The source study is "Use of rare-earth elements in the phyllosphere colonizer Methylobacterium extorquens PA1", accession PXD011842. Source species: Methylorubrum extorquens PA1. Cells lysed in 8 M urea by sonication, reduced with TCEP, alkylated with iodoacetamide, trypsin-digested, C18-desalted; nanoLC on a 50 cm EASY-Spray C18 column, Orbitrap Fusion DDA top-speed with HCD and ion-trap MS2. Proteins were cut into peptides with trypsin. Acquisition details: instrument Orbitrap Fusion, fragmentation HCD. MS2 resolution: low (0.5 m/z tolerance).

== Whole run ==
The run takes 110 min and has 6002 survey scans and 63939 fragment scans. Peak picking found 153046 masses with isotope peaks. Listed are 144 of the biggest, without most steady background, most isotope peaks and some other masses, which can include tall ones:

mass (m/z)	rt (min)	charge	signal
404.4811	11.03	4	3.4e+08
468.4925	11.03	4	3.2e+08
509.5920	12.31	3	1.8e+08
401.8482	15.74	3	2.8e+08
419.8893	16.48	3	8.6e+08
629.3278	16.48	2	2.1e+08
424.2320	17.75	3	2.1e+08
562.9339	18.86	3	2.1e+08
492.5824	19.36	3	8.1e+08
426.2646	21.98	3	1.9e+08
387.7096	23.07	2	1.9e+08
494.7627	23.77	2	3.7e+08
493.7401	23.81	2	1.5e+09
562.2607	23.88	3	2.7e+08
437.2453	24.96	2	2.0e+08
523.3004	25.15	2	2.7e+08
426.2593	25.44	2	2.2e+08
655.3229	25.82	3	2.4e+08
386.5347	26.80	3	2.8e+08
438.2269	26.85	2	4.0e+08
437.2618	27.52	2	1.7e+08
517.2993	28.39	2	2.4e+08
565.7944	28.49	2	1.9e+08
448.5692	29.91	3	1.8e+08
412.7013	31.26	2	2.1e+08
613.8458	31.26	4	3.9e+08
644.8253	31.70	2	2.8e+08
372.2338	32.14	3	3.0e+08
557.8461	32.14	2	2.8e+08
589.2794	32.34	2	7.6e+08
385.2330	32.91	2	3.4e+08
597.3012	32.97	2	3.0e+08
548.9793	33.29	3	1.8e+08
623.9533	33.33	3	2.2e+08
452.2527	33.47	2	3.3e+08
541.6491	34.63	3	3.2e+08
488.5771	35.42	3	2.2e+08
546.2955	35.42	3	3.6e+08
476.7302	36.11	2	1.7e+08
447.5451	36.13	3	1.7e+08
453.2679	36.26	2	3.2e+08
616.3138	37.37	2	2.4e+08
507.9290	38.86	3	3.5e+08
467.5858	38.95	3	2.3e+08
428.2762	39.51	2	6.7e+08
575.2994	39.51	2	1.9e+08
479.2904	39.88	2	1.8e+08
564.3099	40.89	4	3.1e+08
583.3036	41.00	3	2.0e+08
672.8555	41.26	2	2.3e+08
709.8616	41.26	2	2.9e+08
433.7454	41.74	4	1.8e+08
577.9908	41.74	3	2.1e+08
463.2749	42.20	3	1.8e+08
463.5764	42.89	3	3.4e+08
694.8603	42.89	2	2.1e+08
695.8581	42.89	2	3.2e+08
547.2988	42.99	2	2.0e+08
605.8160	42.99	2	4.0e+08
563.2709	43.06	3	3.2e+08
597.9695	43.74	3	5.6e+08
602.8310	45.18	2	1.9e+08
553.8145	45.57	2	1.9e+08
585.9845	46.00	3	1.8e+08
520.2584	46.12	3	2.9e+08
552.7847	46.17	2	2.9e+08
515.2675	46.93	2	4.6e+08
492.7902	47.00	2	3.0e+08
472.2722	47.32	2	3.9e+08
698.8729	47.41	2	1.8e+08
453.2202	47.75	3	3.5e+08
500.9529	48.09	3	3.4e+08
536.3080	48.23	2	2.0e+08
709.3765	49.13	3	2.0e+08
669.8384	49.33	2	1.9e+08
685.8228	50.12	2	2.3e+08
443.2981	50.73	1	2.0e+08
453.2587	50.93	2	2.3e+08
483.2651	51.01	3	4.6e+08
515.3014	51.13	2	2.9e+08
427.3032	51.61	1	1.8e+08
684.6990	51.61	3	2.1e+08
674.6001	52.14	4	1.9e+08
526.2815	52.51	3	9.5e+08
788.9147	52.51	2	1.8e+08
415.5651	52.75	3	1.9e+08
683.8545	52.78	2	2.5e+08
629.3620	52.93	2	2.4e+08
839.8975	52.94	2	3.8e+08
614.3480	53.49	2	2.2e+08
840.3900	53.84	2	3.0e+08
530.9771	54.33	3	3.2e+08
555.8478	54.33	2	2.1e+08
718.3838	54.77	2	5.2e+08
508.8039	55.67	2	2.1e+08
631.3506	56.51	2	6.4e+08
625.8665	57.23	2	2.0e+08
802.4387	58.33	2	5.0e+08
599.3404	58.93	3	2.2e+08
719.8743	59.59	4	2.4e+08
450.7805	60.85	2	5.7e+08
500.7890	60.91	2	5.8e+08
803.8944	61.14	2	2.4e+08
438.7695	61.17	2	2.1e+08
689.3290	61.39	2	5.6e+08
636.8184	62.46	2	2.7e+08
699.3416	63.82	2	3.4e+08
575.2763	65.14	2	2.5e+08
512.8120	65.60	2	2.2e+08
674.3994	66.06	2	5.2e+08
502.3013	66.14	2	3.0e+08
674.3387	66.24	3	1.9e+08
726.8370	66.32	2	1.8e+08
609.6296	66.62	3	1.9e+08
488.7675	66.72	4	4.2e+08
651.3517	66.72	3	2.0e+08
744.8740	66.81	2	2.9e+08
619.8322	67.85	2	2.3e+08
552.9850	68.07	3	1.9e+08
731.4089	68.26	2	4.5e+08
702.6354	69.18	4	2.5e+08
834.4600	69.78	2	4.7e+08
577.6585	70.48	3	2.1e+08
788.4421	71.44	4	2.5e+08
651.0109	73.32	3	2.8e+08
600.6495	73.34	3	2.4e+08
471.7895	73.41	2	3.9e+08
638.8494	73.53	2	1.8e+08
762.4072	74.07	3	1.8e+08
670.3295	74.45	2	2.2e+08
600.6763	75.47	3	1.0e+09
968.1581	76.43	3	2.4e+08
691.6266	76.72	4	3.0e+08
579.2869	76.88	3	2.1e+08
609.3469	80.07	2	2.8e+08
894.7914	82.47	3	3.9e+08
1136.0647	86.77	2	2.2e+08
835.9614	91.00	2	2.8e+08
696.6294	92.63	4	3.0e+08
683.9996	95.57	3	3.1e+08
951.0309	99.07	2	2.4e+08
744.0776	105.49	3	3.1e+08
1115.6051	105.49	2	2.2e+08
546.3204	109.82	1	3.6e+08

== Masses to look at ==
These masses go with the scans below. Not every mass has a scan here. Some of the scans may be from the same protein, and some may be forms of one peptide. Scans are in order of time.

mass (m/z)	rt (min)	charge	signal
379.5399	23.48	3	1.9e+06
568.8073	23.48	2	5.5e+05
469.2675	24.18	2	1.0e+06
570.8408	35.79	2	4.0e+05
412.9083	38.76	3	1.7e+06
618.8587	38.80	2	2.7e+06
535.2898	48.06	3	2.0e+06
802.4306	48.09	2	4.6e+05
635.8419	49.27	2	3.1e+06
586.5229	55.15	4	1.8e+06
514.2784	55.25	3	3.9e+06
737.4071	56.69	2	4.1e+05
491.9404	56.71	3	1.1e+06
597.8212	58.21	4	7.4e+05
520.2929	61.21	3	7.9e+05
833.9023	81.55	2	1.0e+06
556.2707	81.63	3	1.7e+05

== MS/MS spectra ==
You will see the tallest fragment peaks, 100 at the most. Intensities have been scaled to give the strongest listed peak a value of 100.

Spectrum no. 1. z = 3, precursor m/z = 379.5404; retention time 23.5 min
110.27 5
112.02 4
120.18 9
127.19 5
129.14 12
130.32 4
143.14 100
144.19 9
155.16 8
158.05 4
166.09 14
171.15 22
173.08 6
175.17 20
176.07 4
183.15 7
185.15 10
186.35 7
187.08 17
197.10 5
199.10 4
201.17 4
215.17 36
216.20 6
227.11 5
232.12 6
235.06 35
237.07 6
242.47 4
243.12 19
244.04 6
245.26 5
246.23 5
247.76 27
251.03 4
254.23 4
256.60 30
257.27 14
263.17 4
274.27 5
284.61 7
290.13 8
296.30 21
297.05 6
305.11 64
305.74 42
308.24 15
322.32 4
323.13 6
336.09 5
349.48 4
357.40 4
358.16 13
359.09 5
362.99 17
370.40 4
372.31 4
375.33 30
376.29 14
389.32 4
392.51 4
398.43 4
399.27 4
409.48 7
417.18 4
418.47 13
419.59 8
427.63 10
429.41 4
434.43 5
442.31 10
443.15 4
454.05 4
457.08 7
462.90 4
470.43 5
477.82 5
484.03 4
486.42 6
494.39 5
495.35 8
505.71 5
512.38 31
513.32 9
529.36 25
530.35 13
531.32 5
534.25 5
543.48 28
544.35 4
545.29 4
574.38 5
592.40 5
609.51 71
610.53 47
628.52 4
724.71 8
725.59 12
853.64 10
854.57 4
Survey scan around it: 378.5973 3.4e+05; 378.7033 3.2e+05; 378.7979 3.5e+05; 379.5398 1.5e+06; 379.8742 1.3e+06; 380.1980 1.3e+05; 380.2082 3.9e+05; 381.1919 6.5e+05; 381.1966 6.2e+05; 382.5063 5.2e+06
Suggested sequence: AVIEDPHTVR
Estimated probability: 99%
Source protein: Glutathione-disulfide reductase (gorA, A0AAX3WLU1, Methylorubrum extorquens)
Fragment ions:
ion	m/z
a2	143.14
y5	609.51
y5 2+	305.11
y4	512.38
y3	375.33
b2	171.15
y5-H2O 2+	296.30
y1	175.17
y6 2+	362.99
y7-H2O 2+	418.47
y7 2+	427.63
y7	853.64
y4 iso1	513.32
y4-NH3	495.35
y4-H2O	494.39
y2	274.27
y7 iso1	854.57

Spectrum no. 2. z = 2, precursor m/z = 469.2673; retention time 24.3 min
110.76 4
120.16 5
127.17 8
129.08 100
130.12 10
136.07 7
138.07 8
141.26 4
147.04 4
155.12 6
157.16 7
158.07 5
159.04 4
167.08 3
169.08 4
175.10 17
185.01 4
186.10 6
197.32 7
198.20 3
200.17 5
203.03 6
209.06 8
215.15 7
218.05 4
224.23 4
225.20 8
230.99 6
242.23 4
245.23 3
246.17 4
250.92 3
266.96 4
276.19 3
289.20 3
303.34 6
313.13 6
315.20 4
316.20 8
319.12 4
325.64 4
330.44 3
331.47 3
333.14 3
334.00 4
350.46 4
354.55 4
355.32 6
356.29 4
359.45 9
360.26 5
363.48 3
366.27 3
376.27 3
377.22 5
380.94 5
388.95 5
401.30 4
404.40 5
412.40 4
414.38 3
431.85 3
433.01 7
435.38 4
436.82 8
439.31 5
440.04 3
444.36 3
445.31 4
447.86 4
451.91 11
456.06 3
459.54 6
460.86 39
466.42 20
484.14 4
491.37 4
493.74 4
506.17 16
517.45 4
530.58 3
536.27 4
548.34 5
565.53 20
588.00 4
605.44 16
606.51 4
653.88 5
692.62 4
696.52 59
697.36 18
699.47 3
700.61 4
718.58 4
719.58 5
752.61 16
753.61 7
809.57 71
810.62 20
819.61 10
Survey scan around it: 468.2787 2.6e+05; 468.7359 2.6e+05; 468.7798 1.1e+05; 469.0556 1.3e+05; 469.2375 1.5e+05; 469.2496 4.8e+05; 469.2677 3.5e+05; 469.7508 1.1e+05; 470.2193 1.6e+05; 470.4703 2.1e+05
Suggested sequence: KLMVYAGR
Estimated probability: 98%
Source protein: Glutathione-disulfide reductase (gorA, A0AAX3WLU1, Methylorubrum extorquens)
Fragment ions:
ion	m/z
y7	809.57
y6	696.52
y7 iso1	810.62
y4	466.42
y5	565.53
y6 iso1	697.36
y1	175.10
b3-H2O	355.32
y3	303.34

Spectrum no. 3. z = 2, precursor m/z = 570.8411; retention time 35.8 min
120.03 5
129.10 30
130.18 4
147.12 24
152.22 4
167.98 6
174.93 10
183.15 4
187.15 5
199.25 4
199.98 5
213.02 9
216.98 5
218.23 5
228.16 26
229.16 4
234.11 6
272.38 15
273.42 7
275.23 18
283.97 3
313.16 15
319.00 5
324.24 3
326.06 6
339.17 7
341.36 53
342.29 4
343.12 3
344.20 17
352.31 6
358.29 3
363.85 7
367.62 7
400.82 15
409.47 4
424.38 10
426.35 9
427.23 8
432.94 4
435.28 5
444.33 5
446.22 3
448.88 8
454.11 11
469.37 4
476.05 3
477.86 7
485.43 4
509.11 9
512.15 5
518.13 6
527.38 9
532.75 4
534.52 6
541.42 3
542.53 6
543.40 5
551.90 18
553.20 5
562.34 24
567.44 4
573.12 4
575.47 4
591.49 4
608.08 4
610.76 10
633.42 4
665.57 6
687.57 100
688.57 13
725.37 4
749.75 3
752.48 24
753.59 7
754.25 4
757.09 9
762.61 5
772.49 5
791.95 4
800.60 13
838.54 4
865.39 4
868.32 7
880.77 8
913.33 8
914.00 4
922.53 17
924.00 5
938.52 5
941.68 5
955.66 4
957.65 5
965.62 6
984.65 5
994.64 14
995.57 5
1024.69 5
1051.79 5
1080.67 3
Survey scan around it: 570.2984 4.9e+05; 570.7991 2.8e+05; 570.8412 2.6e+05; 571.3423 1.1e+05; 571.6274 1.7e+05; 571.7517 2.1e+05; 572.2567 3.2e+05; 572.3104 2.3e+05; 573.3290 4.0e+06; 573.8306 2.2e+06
Suggested sequence: none found

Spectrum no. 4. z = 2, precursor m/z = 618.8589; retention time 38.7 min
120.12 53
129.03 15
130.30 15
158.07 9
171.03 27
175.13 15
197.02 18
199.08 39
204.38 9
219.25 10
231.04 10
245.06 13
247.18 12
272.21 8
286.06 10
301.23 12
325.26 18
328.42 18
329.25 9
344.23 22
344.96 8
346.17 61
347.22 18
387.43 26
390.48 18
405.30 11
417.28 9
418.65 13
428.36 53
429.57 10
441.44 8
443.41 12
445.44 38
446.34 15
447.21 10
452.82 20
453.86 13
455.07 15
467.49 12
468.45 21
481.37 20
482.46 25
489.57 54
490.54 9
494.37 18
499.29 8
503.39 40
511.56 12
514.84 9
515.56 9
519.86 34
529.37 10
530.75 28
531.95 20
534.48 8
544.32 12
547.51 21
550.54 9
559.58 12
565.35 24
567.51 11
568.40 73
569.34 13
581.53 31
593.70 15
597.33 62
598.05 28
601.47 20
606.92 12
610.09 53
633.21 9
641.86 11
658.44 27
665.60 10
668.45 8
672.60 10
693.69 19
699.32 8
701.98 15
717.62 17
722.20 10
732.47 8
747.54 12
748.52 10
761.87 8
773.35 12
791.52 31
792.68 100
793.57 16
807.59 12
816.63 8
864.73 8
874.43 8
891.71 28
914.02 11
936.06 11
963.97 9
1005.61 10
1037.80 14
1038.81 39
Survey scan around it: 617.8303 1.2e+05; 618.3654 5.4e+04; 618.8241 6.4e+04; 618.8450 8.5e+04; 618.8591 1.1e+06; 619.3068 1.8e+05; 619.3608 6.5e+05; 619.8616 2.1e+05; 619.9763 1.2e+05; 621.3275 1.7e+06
Suggested sequence: TPFVVKHPVGVG
Estimated probability: 99%
Source protein: Glutathione-disulfide reductase (gorA, A0AAX3WLU1, Methylorubrum extorquens)
Fragment ions:
ion	m/z
y8	792.68
y11 2+	568.40
b3	346.17
p-H2O 2+	610.09
Imm-F	120.12
y5	428.36
b9 2+	503.39
y10	1038.81
b2	199.08
b4	445.44
y10 2+	519.86
b11 2+	581.53
b7-H2O	791.52
y9	891.71
y6	565.35
y7	693.69
y8 iso1	793.57
y2	175.13
b4 iso1	446.34
b5	544.32
b9	1005.61
b6	672.60
a4	417.28

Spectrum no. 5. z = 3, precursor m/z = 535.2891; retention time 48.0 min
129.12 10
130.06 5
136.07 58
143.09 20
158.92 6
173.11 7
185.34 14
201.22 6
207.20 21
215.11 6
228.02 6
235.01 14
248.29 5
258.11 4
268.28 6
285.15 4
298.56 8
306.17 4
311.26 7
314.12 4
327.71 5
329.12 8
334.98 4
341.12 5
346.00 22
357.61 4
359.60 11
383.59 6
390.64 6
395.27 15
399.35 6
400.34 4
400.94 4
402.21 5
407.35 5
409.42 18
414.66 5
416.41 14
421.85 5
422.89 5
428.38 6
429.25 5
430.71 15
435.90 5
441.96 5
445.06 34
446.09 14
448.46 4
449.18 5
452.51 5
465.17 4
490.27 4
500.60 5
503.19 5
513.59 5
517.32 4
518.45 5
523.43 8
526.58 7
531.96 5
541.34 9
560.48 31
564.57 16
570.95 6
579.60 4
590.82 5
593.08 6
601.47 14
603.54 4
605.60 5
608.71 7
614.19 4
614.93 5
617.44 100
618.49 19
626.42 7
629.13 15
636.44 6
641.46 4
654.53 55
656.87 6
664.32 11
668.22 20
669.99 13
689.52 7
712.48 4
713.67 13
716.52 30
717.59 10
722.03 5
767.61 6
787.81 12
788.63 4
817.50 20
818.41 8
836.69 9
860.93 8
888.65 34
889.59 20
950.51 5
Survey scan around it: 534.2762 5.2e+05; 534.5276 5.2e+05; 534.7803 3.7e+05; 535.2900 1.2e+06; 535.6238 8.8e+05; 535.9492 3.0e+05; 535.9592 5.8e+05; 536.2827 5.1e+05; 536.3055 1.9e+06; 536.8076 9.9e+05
Suggested sequence: TRVPSIYAVGDVNGR
Estimated probability: 99%
Source protein: Glutathione-disulfide reductase (gorA, A0AAX3WLU1, Methylorubrum extorquens)
Fragment ions:
ion	m/z
y6	617.44
Imm-Y	136.07
b6	654.53
b8	888.65
b8 2+	445.06
y5	560.48
y7	716.52
b8 iso1	889.59
b7	817.50
y6 iso1	618.49
b7 2+	409.42
y7 iso1	717.59
b5	541.34
b7 iso1	818.41
y9	950.51

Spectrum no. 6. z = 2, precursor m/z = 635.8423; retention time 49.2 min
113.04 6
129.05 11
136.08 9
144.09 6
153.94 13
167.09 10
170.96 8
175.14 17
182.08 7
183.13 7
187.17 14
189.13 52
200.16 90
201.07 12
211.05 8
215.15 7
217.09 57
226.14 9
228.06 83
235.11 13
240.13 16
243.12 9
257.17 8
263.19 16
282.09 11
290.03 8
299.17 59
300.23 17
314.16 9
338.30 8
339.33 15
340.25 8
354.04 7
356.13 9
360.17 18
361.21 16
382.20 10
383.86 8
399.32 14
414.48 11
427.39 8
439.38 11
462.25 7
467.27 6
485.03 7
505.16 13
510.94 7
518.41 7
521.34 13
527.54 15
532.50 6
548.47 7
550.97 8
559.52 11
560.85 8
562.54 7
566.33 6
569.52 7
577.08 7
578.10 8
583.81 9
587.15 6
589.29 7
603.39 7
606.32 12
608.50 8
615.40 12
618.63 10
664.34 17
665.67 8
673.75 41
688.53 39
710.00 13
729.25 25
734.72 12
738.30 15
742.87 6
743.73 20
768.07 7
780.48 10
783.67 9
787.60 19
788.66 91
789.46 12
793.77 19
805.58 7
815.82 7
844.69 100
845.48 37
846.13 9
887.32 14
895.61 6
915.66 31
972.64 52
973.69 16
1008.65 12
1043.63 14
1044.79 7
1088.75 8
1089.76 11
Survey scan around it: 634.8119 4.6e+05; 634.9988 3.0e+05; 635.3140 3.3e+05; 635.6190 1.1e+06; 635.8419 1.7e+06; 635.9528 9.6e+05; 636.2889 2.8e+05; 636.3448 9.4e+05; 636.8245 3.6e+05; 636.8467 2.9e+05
Suggested sequence: NLAGAGVEVVADR
Estimated probability: 99%
Source protein: Glutathione-disulfide reductase (gorA, A0AAX3WLU1, Methylorubrum extorquens)
Fragment ions:
ion	m/z
y8	844.69
a2	200.16
b2	228.06
b3	299.17
y10	972.64
y6	688.53
y9	915.66
y7	787.60
y1	175.14
y10 iso1	973.69
b4-NH3	339.33
y11	1043.63
a5	399.32
y5	559.52
b4	356.13
b5	427.39
b4-H2O	338.30
y11 iso1	1044.79
b6-NH3	467.27
b7-NH3	566.33

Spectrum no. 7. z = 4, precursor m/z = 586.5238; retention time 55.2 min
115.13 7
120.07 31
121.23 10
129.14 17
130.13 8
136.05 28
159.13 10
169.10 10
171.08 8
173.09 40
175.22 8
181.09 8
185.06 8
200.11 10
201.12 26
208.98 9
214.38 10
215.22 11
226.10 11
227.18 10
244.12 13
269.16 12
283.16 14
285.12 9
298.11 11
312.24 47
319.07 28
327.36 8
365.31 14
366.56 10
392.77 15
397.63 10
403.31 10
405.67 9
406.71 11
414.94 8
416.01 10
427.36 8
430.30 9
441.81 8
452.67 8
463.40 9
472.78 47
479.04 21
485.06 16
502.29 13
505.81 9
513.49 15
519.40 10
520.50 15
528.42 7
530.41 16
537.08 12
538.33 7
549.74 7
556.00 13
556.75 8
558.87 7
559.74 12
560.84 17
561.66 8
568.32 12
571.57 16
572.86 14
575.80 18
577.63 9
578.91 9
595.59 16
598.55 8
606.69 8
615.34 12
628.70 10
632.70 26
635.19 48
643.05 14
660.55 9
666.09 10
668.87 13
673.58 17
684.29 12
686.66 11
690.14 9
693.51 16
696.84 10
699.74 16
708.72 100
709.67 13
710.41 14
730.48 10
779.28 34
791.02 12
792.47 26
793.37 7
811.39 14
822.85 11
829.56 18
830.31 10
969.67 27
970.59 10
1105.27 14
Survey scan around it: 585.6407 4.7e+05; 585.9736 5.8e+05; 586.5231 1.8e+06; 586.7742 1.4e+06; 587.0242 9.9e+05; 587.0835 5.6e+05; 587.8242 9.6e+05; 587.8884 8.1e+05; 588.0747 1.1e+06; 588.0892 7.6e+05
Suggested sequence: EGHAFADTVFGNKPWC(+57.02)VDHR
Estimated probability: 99%
Source protein: Glutathione-disulfide reductase (gorA, A0AAX3WLU1, Methylorubrum extorquens)
Fragment ions:
ion	m/z
y11 2+	708.72
y10 2+	635.19
y11 3+	472.78
y2	312.24
Imm-F	120.07
y7	969.67
b8 or b15 2+	829.56
b7-H2O	710.41
y7 iso1	970.59
y1	175.22
y3	427.36
y9 2+	606.69
b10 2+	538.33
y8 2+	549.74

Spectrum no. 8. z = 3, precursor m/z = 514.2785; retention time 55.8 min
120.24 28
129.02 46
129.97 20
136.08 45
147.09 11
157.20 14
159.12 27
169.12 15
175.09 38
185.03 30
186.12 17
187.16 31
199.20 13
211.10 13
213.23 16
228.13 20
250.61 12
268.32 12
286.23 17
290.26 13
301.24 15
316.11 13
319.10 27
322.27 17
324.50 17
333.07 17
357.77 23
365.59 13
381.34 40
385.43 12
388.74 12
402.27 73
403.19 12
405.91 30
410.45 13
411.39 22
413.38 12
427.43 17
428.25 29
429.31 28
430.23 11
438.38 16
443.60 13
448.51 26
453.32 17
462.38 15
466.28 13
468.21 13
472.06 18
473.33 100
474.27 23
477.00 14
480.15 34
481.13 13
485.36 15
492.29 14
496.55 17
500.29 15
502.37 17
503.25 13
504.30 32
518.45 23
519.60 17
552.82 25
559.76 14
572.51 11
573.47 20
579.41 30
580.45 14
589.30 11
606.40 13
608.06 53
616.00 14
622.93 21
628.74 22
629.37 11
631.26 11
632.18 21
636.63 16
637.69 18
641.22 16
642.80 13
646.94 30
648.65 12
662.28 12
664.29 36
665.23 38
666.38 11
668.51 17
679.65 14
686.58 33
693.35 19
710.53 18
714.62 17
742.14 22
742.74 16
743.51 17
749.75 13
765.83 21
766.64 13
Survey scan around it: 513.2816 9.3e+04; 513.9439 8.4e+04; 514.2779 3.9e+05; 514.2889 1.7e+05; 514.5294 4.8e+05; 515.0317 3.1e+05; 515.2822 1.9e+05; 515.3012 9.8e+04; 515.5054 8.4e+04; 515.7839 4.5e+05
Suggested sequence: LGGHDVYLNVAGGLR
Estimated probability: 99%
Source protein: DNA repair protein RadA (radA, A0AAX3WEV8, Methylorubrum extorquens)
Fragment ions:
ion	m/z
y5	473.33
y4	402.27
Imm-Y	136.08
y1	175.09
b5	480.15
b6	579.41
b8 2+	428.25
y5 iso1	474.27
b3	228.13
y14 2+	714.62
b9 2+	485.36
b6 iso1	580.45
b5 iso1	481.13
y4 iso1	403.19
y6	572.51

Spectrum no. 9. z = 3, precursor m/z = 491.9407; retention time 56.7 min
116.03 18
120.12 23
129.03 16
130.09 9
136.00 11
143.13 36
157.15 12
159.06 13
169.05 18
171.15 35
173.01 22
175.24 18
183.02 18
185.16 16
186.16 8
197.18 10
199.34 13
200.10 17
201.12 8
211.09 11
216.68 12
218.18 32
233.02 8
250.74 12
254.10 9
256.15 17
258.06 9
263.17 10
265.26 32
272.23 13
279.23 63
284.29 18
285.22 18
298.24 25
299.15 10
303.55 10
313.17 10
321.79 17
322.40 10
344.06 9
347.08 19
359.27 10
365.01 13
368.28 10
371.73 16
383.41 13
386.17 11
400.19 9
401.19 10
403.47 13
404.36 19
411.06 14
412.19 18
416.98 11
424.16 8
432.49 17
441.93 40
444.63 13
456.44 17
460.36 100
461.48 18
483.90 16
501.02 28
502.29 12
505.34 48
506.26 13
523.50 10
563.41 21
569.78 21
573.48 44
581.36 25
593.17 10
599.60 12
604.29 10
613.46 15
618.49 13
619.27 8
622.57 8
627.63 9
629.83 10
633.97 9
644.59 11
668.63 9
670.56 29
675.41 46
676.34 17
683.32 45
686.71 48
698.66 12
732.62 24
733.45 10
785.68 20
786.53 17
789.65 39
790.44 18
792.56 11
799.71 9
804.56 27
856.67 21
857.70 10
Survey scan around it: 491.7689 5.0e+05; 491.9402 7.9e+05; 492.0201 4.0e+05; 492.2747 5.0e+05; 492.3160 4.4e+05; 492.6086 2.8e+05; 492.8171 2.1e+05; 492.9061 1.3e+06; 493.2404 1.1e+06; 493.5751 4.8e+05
Suggested sequence: GRVFPLEGLTGEAK
Estimated probability: 99%
Source protein: DNA repair protein RadA (radA, A0AAX3WEV8, Methylorubrum extorquens)
Fragment ions:
ion	m/z
b4	460.36
b5 2+	279.23
y5	505.34
y7	675.41
y2	218.18
b6	670.56
y8	804.56
y11 2+	581.36
Imm-F	120.12
b8	856.67
y4	404.36
b4 iso1	461.48
y7 iso1	676.34
y5 iso1	506.26
y6	618.49
b3	313.17
b8 iso1	857.70

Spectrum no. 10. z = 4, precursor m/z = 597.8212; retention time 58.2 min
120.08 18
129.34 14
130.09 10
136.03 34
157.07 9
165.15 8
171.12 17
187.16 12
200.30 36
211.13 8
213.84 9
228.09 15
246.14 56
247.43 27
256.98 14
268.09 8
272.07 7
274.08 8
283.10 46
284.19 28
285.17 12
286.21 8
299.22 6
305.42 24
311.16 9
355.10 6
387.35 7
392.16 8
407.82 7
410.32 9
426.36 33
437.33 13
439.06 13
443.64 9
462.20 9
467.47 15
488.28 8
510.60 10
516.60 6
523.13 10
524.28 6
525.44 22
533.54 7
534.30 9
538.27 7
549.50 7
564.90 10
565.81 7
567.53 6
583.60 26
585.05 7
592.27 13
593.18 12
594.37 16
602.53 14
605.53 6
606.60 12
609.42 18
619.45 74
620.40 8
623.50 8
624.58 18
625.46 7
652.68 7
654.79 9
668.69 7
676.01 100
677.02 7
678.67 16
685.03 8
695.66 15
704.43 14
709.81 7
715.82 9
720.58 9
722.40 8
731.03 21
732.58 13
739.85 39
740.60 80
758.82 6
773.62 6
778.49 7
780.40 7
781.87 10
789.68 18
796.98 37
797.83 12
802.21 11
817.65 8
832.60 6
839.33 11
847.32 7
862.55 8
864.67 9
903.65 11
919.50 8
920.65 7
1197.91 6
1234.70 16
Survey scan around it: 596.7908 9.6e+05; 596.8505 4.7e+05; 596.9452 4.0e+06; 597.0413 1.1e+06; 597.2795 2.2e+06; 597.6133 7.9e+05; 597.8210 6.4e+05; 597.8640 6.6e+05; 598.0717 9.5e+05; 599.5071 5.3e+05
Compared with scan 1, the neutral mass is about 1251.66 Da heavier. The peaks in common include that scan's y2, y5 and y5 2+.
Suggested sequence: NLAGAGVEVVADRAVIEDPHTVR
Estimated probability: 99%
Source protein: Glutathione-disulfide reductase (gorA, A0AAX3WLU1, Methylorubrum extorquens)
Fragment ions:
ion	m/z
y13 2+	739.85
a2	200.30
y5 2+	305.42
y5	609.42
y14 2+	789.68
b13-H2O	1234.70
y19 3+	678.67
b2	228.09
y12 2+	704.43
y16 2+	903.65
y15 2+	839.33
b5-NH3	410.32
y1-H2O	157.07
y2	274.08
b2-NH3	211.13
y9 2+	533.54
b3	299.22

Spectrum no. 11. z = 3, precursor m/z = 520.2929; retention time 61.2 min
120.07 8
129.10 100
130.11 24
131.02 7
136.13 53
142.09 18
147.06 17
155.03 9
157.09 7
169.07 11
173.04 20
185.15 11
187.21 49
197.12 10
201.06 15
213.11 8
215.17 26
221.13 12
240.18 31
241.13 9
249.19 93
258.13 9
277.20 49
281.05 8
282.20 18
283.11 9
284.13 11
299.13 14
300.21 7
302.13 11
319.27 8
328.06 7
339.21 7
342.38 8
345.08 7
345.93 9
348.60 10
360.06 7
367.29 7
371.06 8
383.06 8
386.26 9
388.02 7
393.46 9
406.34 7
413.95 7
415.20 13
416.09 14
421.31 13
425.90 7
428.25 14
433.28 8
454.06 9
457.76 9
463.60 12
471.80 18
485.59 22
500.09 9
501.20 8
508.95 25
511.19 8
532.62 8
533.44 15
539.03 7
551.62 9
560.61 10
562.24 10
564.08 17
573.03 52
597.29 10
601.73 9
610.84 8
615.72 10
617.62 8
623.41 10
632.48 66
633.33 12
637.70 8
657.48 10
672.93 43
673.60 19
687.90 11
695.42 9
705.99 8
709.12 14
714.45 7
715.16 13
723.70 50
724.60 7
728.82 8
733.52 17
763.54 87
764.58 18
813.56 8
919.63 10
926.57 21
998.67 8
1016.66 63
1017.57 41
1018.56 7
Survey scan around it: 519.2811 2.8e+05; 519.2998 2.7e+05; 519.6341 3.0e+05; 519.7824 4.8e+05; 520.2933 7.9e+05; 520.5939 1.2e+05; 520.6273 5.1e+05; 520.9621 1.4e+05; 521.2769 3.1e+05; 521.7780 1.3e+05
Suggested sequence: ITAEKPWTFGPLAK
Estimated probability: 99%
Source protein: ABC transporter substrate-binding protein (KEC54_10440, A0AAX3WK53, Methylorubrum extorquens)
Fragment ions:
ion	m/z
y1-H2O	129.10
y6	632.48
y9	1016.66
y10 2+	573.03
y13 2+	723.70
a2	187.21
y12 2+	672.93
y9 iso1	1017.57
b2	215.17
y9 2+	508.95
y1	147.06
y7	733.52
y4	428.25
b4	415.20
y6 iso1	633.33
b6-NH3	623.41
y8	919.63
y11 2+	637.70
y9-H2O	998.67
Imm-F	120.07
b7 2+	413.95
y7 2+	367.29
y13-H2O 2+	714.45

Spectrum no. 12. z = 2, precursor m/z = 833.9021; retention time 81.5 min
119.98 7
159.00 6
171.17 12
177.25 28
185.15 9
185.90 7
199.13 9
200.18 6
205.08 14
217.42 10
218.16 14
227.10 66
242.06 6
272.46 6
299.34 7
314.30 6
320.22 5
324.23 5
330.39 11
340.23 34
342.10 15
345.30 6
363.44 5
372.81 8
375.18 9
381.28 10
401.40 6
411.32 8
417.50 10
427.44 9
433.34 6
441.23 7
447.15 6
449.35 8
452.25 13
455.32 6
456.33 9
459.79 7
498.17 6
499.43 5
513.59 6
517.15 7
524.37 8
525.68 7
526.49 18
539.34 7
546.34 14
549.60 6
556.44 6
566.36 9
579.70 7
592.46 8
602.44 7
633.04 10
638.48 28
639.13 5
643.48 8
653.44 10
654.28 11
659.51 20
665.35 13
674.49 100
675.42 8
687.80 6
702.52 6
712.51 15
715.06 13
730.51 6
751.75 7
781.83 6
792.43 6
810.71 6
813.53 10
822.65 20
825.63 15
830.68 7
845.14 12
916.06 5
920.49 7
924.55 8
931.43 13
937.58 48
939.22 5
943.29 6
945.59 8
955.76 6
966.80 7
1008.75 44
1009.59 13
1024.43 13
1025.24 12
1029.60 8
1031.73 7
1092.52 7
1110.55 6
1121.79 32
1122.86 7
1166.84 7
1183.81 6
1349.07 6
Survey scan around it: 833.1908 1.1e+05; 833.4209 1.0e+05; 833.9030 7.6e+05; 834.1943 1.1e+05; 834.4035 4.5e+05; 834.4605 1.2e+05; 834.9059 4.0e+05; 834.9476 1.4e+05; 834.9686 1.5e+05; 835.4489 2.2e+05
Suggested sequence: GFDPEIADALGEAYAK
Estimated probability: 99%
Source protein: Glutathione-disulfide reductase (gorA, A0AAX3WLU1, Methylorubrum extorquens)
Fragment ions:
ion	m/z
y13 2+	674.49
y9	937.58
y10	1008.75
y11	1121.79
y6	638.48
a2	177.25
b6	659.51
y8	822.65
b7-H2O	712.51
b2	205.08
b5	546.34
y2	218.16
y4	452.25
y10 iso1	1009.59
b4	417.50
y3	381.28
b10	1029.60
y9-NH3	920.49
y11 iso1	1122.86
b7	730.51
a7	702.52
b3	320.22
y3-H2O	363.44

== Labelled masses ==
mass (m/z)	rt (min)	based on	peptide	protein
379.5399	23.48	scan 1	AVIEDPHTVR	gorA
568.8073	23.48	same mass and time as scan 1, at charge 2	AVIEDPHTVR	gorA
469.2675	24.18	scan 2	KLMVYAGR	gorA
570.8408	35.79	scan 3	not assigned	-
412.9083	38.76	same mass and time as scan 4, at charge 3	TPFVVKHPVGVG	gorA
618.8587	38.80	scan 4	TPFVVKHPVGVG	gorA
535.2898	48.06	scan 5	TRVPSIYAVGDVNGR	gorA
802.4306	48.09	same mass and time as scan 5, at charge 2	TRVPSIYAVGDVNGR	gorA
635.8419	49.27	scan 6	NLAGAGVEVVADR	gorA
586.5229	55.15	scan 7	EGHAFADTVFGNKPWC(+57.02)VDHR	gorA
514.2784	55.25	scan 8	LGGHDVYLNVAGGLR	radA
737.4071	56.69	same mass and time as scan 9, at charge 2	GRVFPLEGLTGEAK	radA
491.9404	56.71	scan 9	GRVFPLEGLTGEAK	radA
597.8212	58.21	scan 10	NLAGAGVEVVADRAVIEDPHTVR	gorA
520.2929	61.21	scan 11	ITAEKPWTFGPLAK	ABC transporter substrate-binding protein (A0AAX3WK53)
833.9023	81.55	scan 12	GFDPEIADALGEAYAK	gorA
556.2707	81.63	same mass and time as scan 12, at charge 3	GFDPEIADALGEAYAK	gorA

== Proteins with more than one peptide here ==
- Scans 1, 2, 4, 5, 6, 7, 10 and 12: 8 peptides of Glutathione-disulfide reductase (gorA, A0AAX3WLU1, Methylorubrum extorquens). These scans cover residues 58-65, 108-130, 214-229, 300-314, 324-343 and 455-466 of its 466 residues.
- Scans 8 and 9: 2 peptides of DNA repair protein RadA (radA, A0AAX3WEV8, Methylorubrum extorquens). These scans cover residues 56-69 and 352-366 of its 476 residues.